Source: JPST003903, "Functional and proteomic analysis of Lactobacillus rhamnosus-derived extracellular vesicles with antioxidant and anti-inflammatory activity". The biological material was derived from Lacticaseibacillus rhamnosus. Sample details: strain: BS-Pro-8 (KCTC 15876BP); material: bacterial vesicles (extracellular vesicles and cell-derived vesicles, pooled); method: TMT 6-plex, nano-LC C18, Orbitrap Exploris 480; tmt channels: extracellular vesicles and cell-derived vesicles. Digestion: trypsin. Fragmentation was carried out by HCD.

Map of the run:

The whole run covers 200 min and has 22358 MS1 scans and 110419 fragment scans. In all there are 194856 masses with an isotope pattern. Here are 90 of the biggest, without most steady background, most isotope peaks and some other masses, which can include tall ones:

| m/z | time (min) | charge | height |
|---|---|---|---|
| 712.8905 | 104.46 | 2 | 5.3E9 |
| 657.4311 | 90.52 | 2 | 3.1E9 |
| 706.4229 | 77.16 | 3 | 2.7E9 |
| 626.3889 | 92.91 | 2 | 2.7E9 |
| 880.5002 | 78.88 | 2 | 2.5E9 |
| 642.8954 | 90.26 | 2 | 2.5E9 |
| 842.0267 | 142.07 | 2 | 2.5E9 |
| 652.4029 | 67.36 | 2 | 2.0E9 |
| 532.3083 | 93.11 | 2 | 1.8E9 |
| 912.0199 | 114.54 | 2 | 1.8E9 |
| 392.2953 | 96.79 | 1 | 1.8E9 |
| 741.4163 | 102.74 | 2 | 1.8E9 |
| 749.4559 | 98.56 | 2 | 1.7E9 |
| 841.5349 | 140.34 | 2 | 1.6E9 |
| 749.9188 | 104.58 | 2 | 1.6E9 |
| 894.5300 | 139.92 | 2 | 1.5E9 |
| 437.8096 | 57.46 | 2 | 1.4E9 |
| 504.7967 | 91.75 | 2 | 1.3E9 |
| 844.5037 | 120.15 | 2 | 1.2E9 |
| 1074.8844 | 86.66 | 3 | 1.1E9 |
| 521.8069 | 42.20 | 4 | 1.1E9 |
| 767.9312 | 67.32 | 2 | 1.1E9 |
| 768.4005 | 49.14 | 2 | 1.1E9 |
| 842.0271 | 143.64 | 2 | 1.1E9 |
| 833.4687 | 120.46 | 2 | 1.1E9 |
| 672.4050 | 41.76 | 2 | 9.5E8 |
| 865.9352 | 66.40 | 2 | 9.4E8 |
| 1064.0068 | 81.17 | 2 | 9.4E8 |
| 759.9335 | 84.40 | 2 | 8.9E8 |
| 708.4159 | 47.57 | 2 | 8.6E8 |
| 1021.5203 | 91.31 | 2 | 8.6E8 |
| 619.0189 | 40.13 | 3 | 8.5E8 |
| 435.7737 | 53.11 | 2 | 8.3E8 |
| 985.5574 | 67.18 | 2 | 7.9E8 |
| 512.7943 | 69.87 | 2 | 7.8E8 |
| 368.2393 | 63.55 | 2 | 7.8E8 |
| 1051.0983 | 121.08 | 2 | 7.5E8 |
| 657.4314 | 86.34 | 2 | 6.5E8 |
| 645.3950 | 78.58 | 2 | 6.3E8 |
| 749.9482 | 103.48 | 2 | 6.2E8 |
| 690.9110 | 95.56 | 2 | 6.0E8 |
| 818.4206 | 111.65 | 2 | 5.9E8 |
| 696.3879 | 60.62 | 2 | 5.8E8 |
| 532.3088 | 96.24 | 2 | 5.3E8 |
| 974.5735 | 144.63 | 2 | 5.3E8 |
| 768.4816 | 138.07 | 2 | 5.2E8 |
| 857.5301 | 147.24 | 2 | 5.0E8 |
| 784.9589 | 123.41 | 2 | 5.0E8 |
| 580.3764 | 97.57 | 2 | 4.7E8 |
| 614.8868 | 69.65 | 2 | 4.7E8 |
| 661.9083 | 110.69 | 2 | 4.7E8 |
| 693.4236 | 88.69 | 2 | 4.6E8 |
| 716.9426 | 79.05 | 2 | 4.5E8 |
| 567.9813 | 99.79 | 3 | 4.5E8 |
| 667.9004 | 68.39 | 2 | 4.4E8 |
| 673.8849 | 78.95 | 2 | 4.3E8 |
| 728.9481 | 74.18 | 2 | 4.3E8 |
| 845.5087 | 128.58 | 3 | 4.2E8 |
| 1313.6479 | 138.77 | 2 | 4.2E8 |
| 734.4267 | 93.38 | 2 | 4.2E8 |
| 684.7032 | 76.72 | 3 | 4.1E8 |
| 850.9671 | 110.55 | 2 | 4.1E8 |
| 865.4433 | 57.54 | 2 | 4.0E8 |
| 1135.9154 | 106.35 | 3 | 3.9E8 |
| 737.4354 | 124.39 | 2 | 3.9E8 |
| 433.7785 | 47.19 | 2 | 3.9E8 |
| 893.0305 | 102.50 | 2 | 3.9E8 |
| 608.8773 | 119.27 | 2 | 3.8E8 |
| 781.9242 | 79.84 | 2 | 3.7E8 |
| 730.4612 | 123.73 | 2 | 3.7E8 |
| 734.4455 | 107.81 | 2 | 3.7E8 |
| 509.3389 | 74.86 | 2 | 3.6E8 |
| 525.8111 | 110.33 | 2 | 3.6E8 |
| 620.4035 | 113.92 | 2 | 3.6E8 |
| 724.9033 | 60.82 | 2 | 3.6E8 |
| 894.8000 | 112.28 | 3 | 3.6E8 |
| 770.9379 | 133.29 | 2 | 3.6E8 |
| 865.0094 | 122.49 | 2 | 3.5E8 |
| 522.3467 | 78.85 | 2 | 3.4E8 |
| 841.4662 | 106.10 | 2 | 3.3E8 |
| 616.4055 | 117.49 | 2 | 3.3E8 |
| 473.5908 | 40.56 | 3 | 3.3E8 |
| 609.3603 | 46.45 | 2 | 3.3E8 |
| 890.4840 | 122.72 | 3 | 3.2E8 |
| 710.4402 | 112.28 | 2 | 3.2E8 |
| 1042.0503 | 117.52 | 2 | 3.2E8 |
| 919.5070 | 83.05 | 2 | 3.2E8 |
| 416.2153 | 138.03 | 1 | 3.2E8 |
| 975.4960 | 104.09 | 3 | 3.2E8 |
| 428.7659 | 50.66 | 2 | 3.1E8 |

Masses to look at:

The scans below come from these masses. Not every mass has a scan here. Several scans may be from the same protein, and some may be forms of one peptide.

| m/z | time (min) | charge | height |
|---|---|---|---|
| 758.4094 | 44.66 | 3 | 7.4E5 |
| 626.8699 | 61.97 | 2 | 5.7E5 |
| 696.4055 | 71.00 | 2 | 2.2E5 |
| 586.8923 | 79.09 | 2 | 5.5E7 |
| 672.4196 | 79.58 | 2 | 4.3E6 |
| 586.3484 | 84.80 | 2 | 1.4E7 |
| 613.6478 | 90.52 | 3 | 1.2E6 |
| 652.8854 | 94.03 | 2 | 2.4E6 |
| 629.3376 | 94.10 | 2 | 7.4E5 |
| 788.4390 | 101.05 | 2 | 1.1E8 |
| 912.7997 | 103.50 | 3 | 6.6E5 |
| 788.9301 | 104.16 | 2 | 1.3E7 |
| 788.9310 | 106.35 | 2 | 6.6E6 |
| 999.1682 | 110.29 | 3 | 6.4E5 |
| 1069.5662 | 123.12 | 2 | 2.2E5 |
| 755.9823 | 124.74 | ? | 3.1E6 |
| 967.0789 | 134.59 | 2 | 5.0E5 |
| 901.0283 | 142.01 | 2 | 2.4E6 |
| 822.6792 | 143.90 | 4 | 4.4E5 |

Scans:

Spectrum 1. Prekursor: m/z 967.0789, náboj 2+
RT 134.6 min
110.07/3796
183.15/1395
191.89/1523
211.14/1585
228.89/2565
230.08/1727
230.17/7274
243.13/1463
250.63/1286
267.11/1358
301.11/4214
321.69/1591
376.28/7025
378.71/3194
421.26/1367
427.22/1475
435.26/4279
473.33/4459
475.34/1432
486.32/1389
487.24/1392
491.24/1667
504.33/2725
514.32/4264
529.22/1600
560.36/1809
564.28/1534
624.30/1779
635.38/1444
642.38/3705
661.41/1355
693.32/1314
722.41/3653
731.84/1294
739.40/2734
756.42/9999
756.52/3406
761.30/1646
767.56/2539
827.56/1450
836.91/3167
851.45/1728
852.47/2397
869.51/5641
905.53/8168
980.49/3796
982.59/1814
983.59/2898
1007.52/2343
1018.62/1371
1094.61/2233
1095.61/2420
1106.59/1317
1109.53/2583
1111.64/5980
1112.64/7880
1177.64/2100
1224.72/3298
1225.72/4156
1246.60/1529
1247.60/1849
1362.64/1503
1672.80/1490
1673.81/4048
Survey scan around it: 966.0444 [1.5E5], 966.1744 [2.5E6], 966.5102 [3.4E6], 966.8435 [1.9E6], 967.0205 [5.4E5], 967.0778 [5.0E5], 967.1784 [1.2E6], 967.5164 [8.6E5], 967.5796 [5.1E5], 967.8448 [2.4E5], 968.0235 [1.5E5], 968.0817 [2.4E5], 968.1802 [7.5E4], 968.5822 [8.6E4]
What it could be:
  [TMT6plex]-TIFSAEEVAPAIVK[TMT6plex] 0.90
From: YxjI (BWR10_04515, A0A2A5L6T7)
Peak labels: [(230.17, "intact tag"), (376.28, "y1"), (475.34, "y2"), (756.52, "y5"), (827.56, "y6"), (1007.52, "b7"), (1106.59, "b8"), (1177.64, "b9")]

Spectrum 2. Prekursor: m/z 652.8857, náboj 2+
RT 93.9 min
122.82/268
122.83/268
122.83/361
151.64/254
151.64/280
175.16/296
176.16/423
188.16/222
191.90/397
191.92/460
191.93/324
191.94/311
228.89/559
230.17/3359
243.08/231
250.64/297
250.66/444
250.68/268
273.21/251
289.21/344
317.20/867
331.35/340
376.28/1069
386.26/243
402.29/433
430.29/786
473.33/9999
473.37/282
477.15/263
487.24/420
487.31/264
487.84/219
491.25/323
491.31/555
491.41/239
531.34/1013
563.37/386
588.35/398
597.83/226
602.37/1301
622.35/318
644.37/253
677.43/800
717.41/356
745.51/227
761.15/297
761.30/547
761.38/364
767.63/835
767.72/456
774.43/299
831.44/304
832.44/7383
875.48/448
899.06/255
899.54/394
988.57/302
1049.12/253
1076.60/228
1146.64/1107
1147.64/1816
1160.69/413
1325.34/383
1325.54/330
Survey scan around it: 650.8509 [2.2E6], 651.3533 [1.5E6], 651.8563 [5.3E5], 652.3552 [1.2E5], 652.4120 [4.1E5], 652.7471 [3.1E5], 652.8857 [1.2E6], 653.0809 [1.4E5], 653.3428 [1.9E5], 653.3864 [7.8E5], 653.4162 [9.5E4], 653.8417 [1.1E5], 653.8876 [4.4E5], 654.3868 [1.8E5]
What it could be:
  [TMT6plex]-SLTWDPK[TMT6plex] 0.99
From: FAD-dependent oxidoreductase (CYJ91_11155, A0A249DBG0)
Peak labels: [(230.17, "intact tag"), (289.21, "a1"), (317.20, "b1"), (376.28, "y1"), (402.29, "a2"), (430.29, "b2"), (473.33, "y2"), (531.34, "b3"), (588.35, "y3"), (644.37, "p-NH3²⁺"), (717.41, "b4"), (774.43, "y4"), (832.44, "b5"), (875.48, "y5"), (988.57, "y6")]

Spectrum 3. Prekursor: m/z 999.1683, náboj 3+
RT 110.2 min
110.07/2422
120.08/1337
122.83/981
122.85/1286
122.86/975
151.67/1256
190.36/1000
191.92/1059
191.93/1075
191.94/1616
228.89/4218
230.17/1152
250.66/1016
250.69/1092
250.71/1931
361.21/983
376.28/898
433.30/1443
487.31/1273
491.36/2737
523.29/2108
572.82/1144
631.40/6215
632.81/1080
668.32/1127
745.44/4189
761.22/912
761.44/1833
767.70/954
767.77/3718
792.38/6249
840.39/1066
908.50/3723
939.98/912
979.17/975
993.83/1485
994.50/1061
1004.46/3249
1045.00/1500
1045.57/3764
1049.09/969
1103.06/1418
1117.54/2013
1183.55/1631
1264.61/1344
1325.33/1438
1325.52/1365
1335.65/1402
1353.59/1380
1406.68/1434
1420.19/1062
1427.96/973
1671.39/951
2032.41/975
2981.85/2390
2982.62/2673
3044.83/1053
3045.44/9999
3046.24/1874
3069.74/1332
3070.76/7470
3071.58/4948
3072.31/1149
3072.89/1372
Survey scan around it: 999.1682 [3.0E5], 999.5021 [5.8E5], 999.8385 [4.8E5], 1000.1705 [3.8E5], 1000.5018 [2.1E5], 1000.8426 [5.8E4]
What it could be:
  [TMT6plex]-MQTSDPDIFAAGDTATVHYNPTGK[TMT6plex] 0.99
From: FAD-dependent oxidoreductase (CYJ91_11155, A0A249DBG0)
Peak labels: [(110.07, "immonium H"), (120.08, "immonium F"), (230.17, "intact tag"), (361.21, "b1"), (376.28, "y1"), (433.30, "y2"), (523.29, "y7²⁺"), (572.82, "y8²⁺"), (631.40, "y4"), (745.44, "y5"), (792.38, "b5"), (908.50, "y6"), (939.98, "y16²⁺"), (1004.46, "b7"), (1045.57, "y7"), (1117.54, "b8"), (1264.61, "b9"), (1335.65, "b10"), (1406.68, "b11")]

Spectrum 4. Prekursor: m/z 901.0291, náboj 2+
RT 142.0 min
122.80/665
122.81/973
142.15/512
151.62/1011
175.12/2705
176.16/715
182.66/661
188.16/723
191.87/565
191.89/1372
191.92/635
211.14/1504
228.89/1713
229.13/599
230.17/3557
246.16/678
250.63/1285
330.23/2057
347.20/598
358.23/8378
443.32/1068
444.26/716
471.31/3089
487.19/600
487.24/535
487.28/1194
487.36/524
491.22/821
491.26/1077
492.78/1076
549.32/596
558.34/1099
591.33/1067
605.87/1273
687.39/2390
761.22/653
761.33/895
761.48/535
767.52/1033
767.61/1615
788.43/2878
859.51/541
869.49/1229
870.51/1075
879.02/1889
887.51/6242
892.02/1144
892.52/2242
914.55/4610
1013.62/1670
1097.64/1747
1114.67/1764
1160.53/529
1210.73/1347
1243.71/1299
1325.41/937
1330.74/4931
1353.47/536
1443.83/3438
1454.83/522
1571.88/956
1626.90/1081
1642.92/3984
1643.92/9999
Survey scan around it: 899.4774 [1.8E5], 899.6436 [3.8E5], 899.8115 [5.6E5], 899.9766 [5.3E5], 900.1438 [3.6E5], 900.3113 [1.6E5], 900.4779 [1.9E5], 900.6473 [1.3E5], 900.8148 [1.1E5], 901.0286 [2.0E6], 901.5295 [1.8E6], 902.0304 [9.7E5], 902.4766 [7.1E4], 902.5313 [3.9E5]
What it could be:
  [TMT6plex]-QISETVPLIMLTAR 0.99
From: DNA-binding response regulator (BWR10_04855, A0A171JA71)
Peak labels: [(175.12, "y1"), (211.14, "PL internal"), (229.13, "y2-NH3"), (230.17, "intact tag"), (246.16, "y2"), (330.23, "a1"), (347.20, "y3"), (358.23, "b1"), (443.32, "a2"), (471.31, "b2"), (549.32, "y10-NH3²⁺"), (558.34, "b3"), (591.33, "y5"), (687.39, "b4"), (788.43, "b5"), (859.51, "a6"), (869.49, "b6-H2O"), (887.51, "b6"), (892.02, "p-H2O²⁺"), (892.52, "p-NH3²⁺"), (914.55, "y8"), (1013.62, "y9"), (1097.64, "b8"), (1114.67, "y10"), (1210.73, "b9"), (1243.71, "y11"), (1330.74, "y12"), (1443.83, "y13")]

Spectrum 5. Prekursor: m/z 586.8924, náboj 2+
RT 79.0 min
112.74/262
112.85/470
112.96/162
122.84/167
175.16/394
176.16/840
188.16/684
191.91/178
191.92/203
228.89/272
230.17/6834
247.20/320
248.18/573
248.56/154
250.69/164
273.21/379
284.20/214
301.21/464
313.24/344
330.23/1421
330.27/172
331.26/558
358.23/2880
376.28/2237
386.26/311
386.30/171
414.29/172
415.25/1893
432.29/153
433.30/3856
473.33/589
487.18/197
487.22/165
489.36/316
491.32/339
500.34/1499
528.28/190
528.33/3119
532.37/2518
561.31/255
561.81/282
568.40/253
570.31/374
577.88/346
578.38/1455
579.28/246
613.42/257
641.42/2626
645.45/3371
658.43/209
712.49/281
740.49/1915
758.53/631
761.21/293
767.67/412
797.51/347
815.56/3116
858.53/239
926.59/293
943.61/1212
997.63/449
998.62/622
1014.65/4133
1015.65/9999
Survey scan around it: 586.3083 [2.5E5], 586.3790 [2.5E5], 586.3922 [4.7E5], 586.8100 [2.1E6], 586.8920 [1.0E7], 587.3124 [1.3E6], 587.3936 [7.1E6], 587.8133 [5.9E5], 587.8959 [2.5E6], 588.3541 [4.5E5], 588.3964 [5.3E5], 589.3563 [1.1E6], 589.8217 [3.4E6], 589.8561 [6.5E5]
What it could be:
  [TMT6plex]-QGILVGK[TMT6plex] 0.99
From: FAD-dependent oxidoreductase (CYJ91_11155, A0A249DBG0)
Peak labels: [(230.17, "intact tag"), (284.20, "GIL internal"), (330.23, "a1"), (358.23, "b1"), (376.28, "y1"), (415.25, "b2"), (433.30, "y2"), (500.34, "a3"), (528.33, "b3"), (532.37, "y3"), (578.38, "p-NH3²⁺"), (613.42, "a4"), (641.42, "b4"), (645.45, "y4"), (712.49, "a5"), (740.49, "b5"), (758.53, "y5"), (797.51, "b6"), (815.56, "y6")]

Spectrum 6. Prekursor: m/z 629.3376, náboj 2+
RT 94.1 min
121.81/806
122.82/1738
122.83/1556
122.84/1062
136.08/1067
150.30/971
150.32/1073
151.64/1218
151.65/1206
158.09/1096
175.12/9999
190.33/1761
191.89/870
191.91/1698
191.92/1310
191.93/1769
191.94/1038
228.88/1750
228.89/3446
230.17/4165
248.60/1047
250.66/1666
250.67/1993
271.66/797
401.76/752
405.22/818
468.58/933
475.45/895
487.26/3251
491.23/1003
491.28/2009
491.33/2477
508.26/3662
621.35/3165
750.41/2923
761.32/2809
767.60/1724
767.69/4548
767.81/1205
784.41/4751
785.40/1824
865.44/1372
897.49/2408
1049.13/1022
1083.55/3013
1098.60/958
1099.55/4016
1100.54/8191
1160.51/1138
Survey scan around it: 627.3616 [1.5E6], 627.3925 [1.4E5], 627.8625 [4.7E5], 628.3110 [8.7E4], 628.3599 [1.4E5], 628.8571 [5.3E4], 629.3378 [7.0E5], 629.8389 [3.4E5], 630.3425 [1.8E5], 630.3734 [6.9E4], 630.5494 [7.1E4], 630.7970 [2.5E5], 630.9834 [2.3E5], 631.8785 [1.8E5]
What it could be:
  [TMT6plex]-YDLYIADR 0.90
From: YxjI (BWR10_04515, A0A2A5L6T7)
Peak labels: [(136.08, "immonium Y"), (158.09, "y1-NH3"), (175.12, "y1"), (230.17, "intact tag"), (508.26, "b2"), (621.35, "b3"), (750.41, "y6"), (784.41, "b4"), (865.44, "y7"), (897.49, "b5"), (1083.55, "b7")]

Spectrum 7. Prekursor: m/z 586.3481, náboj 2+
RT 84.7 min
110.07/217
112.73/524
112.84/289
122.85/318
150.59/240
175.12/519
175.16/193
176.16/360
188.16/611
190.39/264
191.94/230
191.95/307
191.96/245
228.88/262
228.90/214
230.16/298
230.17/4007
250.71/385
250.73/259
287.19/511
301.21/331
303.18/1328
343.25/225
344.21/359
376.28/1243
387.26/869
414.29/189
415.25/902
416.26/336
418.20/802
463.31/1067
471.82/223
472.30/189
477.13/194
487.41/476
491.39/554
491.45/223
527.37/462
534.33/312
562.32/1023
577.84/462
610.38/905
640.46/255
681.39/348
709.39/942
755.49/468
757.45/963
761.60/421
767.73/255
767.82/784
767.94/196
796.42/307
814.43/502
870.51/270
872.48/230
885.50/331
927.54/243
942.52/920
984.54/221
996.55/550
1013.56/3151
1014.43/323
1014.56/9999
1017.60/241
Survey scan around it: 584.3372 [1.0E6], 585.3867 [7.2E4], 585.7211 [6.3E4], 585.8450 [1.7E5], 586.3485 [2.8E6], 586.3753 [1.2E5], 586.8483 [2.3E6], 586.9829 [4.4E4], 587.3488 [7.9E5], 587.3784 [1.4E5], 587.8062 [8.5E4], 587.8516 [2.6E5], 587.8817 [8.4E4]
What it could be:
  [TMT6plex]-GGAFFSK[TMT6plex] 0.99
From: FAD-dependent oxidoreductase (CYJ91_11155, A0A249DBG0)
Peak labels: [(230.17, "intact tag"), (287.19, "b1"), (344.21, "b2"), (376.28, "y1"), (387.26, "a3"), (415.25, "b3"), (463.31, "y2"), (534.33, "a4"), (562.32, "b4"), (610.38, "y3"), (681.39, "a5"), (709.39, "b5"), (757.45, "y4"), (796.42, "b6"), (885.50, "y6")]

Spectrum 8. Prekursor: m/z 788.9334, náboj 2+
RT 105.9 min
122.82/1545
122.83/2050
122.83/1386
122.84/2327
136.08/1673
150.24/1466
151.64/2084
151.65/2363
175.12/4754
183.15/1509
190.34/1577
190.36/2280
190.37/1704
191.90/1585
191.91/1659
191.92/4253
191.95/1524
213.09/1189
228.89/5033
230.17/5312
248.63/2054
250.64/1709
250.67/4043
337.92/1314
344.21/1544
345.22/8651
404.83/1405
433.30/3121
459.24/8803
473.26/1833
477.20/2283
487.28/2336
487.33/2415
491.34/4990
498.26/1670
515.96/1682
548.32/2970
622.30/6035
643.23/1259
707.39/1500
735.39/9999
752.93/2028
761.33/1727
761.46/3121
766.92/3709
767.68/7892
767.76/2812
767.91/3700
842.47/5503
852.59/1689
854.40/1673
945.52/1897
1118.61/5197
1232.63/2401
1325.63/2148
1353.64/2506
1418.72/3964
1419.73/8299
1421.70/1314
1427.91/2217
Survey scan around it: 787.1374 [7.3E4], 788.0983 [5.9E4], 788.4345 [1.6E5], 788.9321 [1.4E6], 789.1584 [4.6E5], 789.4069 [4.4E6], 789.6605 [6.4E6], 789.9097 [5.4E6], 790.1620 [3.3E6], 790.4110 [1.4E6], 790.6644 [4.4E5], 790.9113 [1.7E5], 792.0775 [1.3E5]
What it could be:
  [TMT6plex]-NDYIPLATN[Deamidated]AVR 0.99
From: FAD-dependent oxidoreductase (CYJ91_11155, A0A249DBG0)
Peak labels: [(136.08, "immonium Y"), (175.12, "y1"), (230.17, "intact tag"), (344.21, "b1"), (345.22, "y3"), (459.24, "b2"), (498.26, "PLATN[Deamidated] internal"), (622.30, "b3"), (707.39, "a4"), (735.39, "b4"), (842.47, "y8"), (945.52, "b6"), (1118.61, "y10"), (1232.63, "b9")]

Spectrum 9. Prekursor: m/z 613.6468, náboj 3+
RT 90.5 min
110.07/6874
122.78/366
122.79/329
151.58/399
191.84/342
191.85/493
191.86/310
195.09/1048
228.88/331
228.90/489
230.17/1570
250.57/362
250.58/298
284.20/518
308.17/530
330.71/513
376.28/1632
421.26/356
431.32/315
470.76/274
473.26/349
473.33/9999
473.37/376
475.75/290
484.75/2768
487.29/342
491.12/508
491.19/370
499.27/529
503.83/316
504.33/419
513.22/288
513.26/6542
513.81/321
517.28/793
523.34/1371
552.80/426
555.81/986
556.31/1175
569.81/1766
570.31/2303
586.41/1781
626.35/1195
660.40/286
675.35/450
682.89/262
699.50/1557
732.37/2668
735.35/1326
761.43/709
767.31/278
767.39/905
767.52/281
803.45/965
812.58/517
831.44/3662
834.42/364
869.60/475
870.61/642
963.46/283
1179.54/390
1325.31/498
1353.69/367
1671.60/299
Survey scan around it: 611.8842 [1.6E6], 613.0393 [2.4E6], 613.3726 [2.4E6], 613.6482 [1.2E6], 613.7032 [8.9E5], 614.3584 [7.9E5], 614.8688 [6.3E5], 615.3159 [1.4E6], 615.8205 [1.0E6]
What it could be:
  [TMT6plex]-ADGFDVETDHFK[TMT6plex] 0.99
From: DNA-binding response regulator (BWR10_04855, A0A171JA71)
Peak labels: [(110.07, "immonium H"), (230.17, "intact tag"), (330.71, "y3²⁺"), (376.28, "y1"), (473.26, "b3"), (523.34, "y2"), (552.80, "y7²⁺"), (660.40, "y3"), (735.35, "b5"), (834.42, "b6"), (963.46, "b7"), (1179.54, "b9")]
Further peaks fit a co-eluting peptide: [TMT6plex]-TADASGVHGIIIPK[TMT6plex] [z=3] - y2 473.33, b3 517.28, y3 586.41, b5 675.35, y4 699.50, b6 732.37, y5 812.58, b7 831.44, y6 869.60

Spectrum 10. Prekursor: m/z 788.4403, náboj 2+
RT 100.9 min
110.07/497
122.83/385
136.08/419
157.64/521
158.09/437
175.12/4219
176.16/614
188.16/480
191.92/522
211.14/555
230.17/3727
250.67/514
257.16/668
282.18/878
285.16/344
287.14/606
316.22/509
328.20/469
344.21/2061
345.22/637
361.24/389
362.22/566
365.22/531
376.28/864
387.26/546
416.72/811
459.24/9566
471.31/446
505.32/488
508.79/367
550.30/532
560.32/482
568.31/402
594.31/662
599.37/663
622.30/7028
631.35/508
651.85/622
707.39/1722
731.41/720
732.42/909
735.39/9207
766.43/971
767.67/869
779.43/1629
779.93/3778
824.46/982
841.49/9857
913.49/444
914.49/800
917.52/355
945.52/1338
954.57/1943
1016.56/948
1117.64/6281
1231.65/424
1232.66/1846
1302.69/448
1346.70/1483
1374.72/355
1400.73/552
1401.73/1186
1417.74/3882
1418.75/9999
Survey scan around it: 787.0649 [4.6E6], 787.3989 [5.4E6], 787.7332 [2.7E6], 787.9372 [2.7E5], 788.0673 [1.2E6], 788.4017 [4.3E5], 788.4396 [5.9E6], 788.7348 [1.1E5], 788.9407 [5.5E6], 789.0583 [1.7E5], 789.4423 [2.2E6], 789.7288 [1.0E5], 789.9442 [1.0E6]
Relative to scan 8, the neutral mass is about 0.99 Da lighter. Recurring here: scan 8's b1, b2, b3, b4, b6, y1 and y3. Moved by the same mass: scan 8's b9 to 1231.65, y8 to 841.49, y10 to 1117.64.
What it could be:
  [TMT6plex]-NDYIPLATNAVR 0.99
From: FAD-dependent oxidoreductase (CYJ91_11155, A0A249DBG0)
Peak labels: [(136.08, "immonium Y"), (158.09, "y1-NH3"), (175.12, "y1"), (211.14, "IP internal"), (230.17, "intact tag"), (257.16, "y2-NH3"), (282.18, "PLA internal"), (285.16, "NAV internal"), (287.14, "ATN internal"), (316.22, "a1"), (328.20, "y3-NH3"), (344.21, "b1"), (345.22, "y3"), (459.24, "b2"), (560.32, "y5"), (568.31, "PLATNA internal"), (594.31, "a3"), (622.30, "b3"), (631.35, "y6"), (707.39, "a4"), (735.39, "b4"), (779.43, "p-H2O²⁺"), (779.93, "p-NH3²⁺"), (824.46, "y8-NH3"), (841.49, "y8"), (917.52, "a6"), (945.52, "b6"), (954.57, "y9"), (1016.56, "b7"), (1117.64, "y10"), (1231.65, "b9"), (1232.66, "y11"), (1302.69, "b10")]

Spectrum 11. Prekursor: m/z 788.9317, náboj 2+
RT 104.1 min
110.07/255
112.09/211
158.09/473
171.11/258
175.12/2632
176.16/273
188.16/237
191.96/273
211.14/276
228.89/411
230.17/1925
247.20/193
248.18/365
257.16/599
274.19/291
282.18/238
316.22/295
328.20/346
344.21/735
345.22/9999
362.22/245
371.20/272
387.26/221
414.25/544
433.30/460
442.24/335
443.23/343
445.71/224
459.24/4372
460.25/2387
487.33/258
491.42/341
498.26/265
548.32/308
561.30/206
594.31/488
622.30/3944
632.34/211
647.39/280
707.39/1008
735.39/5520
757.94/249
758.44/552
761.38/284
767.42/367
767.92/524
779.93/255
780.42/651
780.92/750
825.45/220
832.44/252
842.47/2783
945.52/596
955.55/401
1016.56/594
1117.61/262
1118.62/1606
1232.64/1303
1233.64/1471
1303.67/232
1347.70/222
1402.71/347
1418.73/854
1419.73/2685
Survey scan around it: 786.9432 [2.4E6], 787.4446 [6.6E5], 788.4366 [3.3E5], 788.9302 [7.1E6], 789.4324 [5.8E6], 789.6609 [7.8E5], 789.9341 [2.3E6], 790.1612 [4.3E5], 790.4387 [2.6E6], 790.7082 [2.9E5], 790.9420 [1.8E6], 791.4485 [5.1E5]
Same precursor as scan 8, but 2 min earlier. The peaks in common include scan 8's b3, b4, b6, b9, y1, y3, y8 and y10.
What it could be:
  [TMT6plex]-NDYIPLATN[Deamidated]AVR 0.99
From: FAD-dependent oxidoreductase (CYJ91_11155, A0A249DBG0)
Peak labels: [(112.09, "immonium R-NH3"), (158.09, "y1-NH3"), (171.11, "AV internal"), (175.12, "y1"), (211.14, "IP internal"), (230.17, "intact tag"), (257.16, "y2-NH3"), (274.19, "y2"), (282.18, "PLA internal"), (316.22, "a1"), (328.20, "y3-NH3"), (344.21, "b1"), (345.22, "y3"), (442.24, "y4-H2O"), (443.23, "y4-NH3"), (459.24, "b2"), (460.25, "y4"), (498.26, "PLATN[Deamidated] internal"), (561.30, "y5"), (594.31, "a3"), (622.30, "b3"), (632.34, "y6"), (707.39, "a4"), (735.39, "b4"), (779.93, "p-H2O²⁺"), (780.42, "p-NH3²⁺"), (780.92, "p-NH3²⁺+i"), (825.45, "y8-NH3"), (832.44, "b5"), (842.47, "y8"), (945.52, "b6"), (955.55, "y9"), (1016.56, "b7"), (1117.61, "b8"), (1118.62, "y10"), (1232.64, "b9"), (1233.64, "y11"), (1303.67, "b10")]

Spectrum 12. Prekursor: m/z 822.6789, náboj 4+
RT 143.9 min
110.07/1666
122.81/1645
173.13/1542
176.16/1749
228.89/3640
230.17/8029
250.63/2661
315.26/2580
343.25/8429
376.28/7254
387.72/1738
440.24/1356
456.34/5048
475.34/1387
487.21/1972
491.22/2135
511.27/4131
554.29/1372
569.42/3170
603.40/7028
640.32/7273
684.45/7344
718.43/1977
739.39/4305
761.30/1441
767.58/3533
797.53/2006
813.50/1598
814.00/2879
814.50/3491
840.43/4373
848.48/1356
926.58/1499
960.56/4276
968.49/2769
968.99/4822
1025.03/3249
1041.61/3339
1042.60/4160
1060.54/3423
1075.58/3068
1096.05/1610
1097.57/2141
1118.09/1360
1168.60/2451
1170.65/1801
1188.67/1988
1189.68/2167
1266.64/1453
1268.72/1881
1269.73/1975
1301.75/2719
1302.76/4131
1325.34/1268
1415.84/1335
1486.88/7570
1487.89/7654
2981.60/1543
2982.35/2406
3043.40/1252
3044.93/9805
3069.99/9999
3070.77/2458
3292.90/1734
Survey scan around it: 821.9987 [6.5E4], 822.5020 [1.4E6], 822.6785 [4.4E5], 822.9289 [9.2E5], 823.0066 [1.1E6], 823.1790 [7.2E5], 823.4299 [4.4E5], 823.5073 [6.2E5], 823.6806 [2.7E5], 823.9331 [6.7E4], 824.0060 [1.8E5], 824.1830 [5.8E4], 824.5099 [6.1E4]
What it could be:
  [TMT6plex]-YLGTQSSSAVELFDHAIAASGLTVEGAHAR 0.85
  another sequence or form 0.15
From: FAD-dependent oxidoreductase (CYJ91_11155, A0A249DBG0)
Peak labels: [(110.07, "immonium H"), (230.17, "intact tag"), (511.27, "y5"), (640.32, "y6"), (739.39, "y7"), (840.43, "y8"), (968.49, "b16²⁺"), (968.99, "b16²⁺+i"), (1025.03, "b17²⁺"), (1060.54, "b18²⁺"), (1096.05, "b19²⁺"), (1097.57, "y11"), (1118.09, "y22²⁺"), (1168.60, "y12"), (1266.64, "b23-NH3²⁺")]

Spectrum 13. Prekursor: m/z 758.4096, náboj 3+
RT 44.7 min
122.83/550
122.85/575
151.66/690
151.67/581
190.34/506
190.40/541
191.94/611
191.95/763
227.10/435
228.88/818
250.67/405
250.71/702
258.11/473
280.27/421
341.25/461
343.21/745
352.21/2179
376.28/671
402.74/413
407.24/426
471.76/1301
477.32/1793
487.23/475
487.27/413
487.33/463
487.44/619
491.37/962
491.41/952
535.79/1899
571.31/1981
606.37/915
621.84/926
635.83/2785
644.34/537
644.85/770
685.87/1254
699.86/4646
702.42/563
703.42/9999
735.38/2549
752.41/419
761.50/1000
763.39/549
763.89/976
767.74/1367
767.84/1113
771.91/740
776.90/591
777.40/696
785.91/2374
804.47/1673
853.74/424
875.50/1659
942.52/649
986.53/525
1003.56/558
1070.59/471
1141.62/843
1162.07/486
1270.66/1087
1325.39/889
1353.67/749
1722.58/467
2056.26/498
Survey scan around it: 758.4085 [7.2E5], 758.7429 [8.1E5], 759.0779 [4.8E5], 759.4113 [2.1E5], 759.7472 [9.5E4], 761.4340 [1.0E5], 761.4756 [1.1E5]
What it could be:
  [TMT6plex]-RAEVGAEAGAEQATPETK[TMT6plex] 0.99
From: DNA-binding response regulator (BWR10_04855, A0A171JA71)
Peak labels: [(227.10, "PE internal"), (258.11, "EQ internal"), (352.21, "y4²⁺"), (376.28, "y1"), (402.74, "y5²⁺"), (407.24, "b6²⁺"), (471.76, "b7²⁺"), (477.32, "y2"), (535.79, "b9²⁺"), (571.31, "b10²⁺"), (606.37, "y3"), (621.84, "y10-H2O²⁺"), (635.83, "b11²⁺"), (699.86, "b12²⁺"), (703.42, "y4"), (735.38, "b13²⁺"), (752.41, "p-H2O³⁺"), (776.90, "b14-H2O²⁺"), (777.40, "b14-H2O²⁺+i"), (785.91, "b14²⁺"), (804.47, "y5"), (875.50, "y6"), (942.52, "b7"), (986.53, "y7-NH3"), (1003.56, "y7"), (1070.59, "b9"), (1141.62, "b10"), (1270.66, "b11")]

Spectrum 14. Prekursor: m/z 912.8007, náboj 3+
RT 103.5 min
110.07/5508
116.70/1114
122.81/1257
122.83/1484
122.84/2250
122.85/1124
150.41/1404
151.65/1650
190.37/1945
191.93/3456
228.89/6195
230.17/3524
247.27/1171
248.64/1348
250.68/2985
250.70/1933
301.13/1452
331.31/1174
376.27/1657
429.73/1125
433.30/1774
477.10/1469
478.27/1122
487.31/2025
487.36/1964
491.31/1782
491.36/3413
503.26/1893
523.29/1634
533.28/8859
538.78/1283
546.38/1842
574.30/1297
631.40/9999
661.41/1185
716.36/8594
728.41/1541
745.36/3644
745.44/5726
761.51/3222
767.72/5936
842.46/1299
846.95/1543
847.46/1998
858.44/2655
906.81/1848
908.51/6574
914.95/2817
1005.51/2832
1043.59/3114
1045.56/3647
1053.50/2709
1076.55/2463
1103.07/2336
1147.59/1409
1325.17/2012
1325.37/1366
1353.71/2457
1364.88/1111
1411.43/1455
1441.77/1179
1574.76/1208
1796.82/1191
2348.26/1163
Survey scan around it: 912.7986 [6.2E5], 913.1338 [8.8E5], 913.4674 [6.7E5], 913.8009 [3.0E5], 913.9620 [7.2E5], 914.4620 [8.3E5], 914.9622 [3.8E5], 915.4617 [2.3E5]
Compared with scan 3, the neutral mass is about 259.10 Da lighter. Recurring here: that scan's y1, y2, y4, y5, y6, y7 and y7²⁺. Shifted by that mass: scan 3's b5 to 533.28 (b3 here), b7 to 745.36 (b5 here), b8 to 858.44 (b6 here), b9 to 1005.51 (b7 here), b10 to 1076.55 (b8 here).
What it could be:
  [TMT6plex]-TSDPDIFAAGDTATVHYNPTGK[TMT6plex] 0.99
From: FAD-dependent oxidoreductase (CYJ91_11155, A0A249DBG0)
Peak labels: [(110.07, "immonium H"), (230.17, "intact tag"), (301.13, "HY internal"), (376.27, "y1"), (433.30, "y2"), (523.29, "y7²⁺"), (533.28, "b3"), (631.40, "y4"), (728.41, "y5-NH3"), (745.36, "b5"), (745.44, "y5"), (858.44, "b6"), (908.51, "y6"), (914.95, "b16²⁺"), (1005.51, "b7"), (1045.56, "y7"), (1053.50, "b18²⁺"), (1076.55, "b8"), (1147.59, "b9"), (1574.76, "b14-H2O")]

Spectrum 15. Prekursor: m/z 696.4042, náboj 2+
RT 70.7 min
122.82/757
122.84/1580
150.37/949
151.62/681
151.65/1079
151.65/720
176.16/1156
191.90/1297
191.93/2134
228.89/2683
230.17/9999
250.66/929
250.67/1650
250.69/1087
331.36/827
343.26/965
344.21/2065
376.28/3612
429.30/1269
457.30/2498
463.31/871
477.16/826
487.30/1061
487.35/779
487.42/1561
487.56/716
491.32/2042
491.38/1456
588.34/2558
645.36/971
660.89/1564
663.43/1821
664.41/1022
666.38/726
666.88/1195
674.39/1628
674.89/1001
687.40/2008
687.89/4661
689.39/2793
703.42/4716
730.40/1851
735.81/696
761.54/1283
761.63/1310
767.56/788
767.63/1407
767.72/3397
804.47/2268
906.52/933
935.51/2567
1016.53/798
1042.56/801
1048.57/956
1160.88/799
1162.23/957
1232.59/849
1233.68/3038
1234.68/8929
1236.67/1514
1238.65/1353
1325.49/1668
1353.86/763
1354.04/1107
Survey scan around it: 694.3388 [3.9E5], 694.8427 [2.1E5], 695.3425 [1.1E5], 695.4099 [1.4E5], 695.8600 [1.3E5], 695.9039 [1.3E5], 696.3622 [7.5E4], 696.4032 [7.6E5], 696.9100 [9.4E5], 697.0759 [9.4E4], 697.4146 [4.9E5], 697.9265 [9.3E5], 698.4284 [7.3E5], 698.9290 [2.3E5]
What it could be:
  [TMT6plex]-NIMTPTEK[TMT6plex] 0.99
From: FAD-dependent oxidoreductase (CYJ91_11155, A0A249DBG0)
Peak labels: [(230.17, "intact tag"), (344.21, "b1"), (376.28, "y1"), (429.30, "a2"), (457.30, "b2"), (588.34, "b3"), (687.40, "p-H2O²⁺"), (687.89, "p-NH3²⁺"), (689.39, "b4"), (703.42, "y4"), (804.47, "y5"), (935.51, "y6"), (1016.53, "b7")]

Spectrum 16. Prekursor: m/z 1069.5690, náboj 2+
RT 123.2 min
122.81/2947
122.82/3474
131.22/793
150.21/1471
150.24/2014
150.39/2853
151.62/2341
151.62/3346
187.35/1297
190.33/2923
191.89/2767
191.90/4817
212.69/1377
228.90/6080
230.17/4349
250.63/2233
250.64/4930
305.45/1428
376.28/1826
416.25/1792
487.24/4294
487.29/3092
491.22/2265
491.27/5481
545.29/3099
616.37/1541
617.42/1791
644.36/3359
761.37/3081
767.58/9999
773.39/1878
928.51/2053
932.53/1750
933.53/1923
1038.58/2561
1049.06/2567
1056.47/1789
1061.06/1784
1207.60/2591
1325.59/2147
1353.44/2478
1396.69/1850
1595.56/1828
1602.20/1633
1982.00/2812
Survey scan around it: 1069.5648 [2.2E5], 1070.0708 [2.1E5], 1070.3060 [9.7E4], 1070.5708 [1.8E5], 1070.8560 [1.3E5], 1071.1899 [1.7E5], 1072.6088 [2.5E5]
What it could be:
  [TMT6plex]-WEVVNAYDGEEGLAK[TMT6plex] 0.85
  another sequence or form 0.15
From: DNA-binding response regulator (BWR10_04855, A0A171JA71)
Peak labels: [(230.17, "intact tag"), (376.28, "y1"), (416.25, "b1"), (545.29, "b2"), (616.37, "a3"), (617.42, "y4"), (644.36, "b3"), (928.51, "b6"), (932.53, "y7"), (933.53, "y7+i"), (1061.06, "p-NH3²⁺")]

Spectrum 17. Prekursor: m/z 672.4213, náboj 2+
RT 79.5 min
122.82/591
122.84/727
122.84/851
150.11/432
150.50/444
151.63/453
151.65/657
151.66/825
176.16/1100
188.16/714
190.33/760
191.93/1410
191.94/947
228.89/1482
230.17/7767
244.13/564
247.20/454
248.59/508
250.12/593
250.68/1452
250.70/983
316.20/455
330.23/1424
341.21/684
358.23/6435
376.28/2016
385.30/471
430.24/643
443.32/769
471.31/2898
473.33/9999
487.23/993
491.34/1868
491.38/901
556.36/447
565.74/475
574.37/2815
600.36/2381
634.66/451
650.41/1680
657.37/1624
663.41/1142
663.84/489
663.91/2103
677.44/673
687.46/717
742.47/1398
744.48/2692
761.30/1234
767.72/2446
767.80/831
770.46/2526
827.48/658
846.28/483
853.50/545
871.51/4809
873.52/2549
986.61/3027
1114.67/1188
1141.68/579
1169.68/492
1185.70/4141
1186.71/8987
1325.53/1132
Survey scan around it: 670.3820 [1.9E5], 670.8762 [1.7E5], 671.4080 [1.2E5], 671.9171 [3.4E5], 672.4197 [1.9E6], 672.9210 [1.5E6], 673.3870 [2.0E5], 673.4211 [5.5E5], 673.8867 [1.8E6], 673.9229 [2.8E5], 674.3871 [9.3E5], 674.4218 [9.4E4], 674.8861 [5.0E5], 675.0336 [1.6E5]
What it could be:
  [TMT6plex]-QIEGLTPK[TMT6plex] 0.99
From: DNA-binding response regulator (BWR10_04855, A0A171JA71)
Peak labels: [(230.17, "intact tag"), (330.23, "a1"), (358.23, "b1"), (376.28, "y1"), (443.32, "a2"), (471.31, "b2"), (473.33, "y2"), (556.36, "y3-H2O"), (574.37, "y3"), (600.36, "b3"), (657.37, "b4"), (663.41, "p-H2O²⁺"), (663.91, "p-NH3²⁺"), (687.46, "y4"), (742.47, "a5"), (744.48, "y5"), (770.46, "b5"), (853.50, "b6-H2O"), (871.51, "b6"), (873.52, "y6"), (986.61, "y7")]

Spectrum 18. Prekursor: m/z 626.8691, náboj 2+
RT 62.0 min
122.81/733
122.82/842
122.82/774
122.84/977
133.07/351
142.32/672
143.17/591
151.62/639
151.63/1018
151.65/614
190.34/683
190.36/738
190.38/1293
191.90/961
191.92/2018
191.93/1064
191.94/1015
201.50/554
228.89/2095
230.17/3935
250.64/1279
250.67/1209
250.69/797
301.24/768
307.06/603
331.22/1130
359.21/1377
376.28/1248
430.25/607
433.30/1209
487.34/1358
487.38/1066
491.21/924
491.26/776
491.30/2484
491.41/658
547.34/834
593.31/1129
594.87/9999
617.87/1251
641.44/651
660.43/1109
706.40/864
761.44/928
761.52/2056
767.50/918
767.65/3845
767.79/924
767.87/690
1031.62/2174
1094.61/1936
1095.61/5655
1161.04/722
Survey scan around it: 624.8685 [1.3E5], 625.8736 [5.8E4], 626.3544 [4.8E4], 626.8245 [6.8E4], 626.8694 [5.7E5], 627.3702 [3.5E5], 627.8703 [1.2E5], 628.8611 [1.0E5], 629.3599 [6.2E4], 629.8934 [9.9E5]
What it could be:
  [TMT6plex]-EAYLNGK[TMT6plex] 0.90
From: DNA-binding response regulator (BWR10_04855, A0A171JA71)
Peak labels: [(230.17, "intact tag"), (331.22, "a1"), (359.21, "b1"), (376.28, "y1"), (430.25, "b2"), (433.30, "y2"), (547.34, "y3"), (593.31, "b3"), (617.87, "p-H2O²⁺"), (660.43, "y4"), (706.40, "b4")]

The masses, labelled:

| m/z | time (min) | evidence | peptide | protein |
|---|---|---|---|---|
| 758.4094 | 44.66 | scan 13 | [TMT6plex]-RAEVGAEAGAEQATPETK[TMT6plex] | DNA-binding response regulator (A0A171JA71) |
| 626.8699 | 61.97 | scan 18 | [TMT6plex]-EAYLNGK[TMT6plex] | DNA-binding response regulator (A0A171JA71) |
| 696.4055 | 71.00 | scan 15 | [TMT6plex]-NIMTPTEK[TMT6plex] | FAD-dependent oxidoreductase (A0A249DBG0) |
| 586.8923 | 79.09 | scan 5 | [TMT6plex]-QGILVGK[TMT6plex] | FAD-dependent oxidoreductase (A0A249DBG0) |
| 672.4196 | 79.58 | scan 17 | [TMT6plex]-QIEGLTPK[TMT6plex] | DNA-binding response regulator (A0A171JA71) |
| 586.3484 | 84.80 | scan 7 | [TMT6plex]-GGAFFSK[TMT6plex] | FAD-dependent oxidoreductase (A0A249DBG0) |
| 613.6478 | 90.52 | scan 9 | [TMT6plex]-ADGFDVETDHFK[TMT6plex] | DNA-binding response regulator (A0A171JA71) |
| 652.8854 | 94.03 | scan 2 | [TMT6plex]-SLTWDPK[TMT6plex] | FAD-dependent oxidoreductase (A0A249DBG0) |
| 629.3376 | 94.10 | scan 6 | [TMT6plex]-YDLYIADR | YxjI (A0A2A5L6T7) |
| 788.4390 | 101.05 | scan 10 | [TMT6plex]-NDYIPLATNAVR | FAD-dependent oxidoreductase (A0A249DBG0) |
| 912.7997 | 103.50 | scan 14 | [TMT6plex]-TSDPDIFAAGDTATVHYNPTGK[TMT6plex] | FAD-dependent oxidoreductase (A0A249DBG0) |
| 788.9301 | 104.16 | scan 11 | [TMT6plex]-NDYIPLATN[Deamidated]AVR | FAD-dependent oxidoreductase (A0A249DBG0) |
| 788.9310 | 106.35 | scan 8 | [TMT6plex]-NDYIPLATN[Deamidated]AVR | FAD-dependent oxidoreductase (A0A249DBG0) |
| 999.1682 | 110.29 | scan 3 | [TMT6plex]-MQTSDPDIFAAGDTATVHYNPTGK[TMT6plex] | FAD-dependent oxidoreductase (A0A249DBG0) |
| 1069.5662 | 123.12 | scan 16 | [TMT6plex]-WEVVNAYDGEEGLAK[TMT6plex] | DNA-binding response regulator (A0A171JA71) |
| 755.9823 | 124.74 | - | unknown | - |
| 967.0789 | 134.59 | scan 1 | [TMT6plex]-TIFSAEEVAPAIVK[TMT6plex] | YxjI (A0A2A5L6T7) |
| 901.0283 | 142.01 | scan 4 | [TMT6plex]-QISETVPLIMLTAR | DNA-binding response regulator (A0A171JA71) |
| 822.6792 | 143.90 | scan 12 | [TMT6plex]-YLGTQSSSAVELFDHAIAASGLTVEGAHAR | FAD-dependent oxidoreductase (A0A249DBG0) |

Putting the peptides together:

- Scans 1 and 6: 2 peptides of YxjI (BWR10_04515, A0A2A5L6T7). These scans cover residues 64-71 and 113-126 of its 168 residues.
- Scans 2, 3, 5, 7, 8, 10, 11, 12, 14 and 15: 8 peptides of FAD-dependent oxidoreductase (CYJ91_11155, A0A249DBG0). These scans cover residues 267-347, 374-380 and 386-392 of its 453 residues.
- Scans 4, 9, 13, 16, 17 and 18: 6 peptides of DNA-binding response regulator (BWR10_04855, A0A171JA71). These scans cover residues 25-39, 70-83, 120-149 and 156-170 of its 243 residues.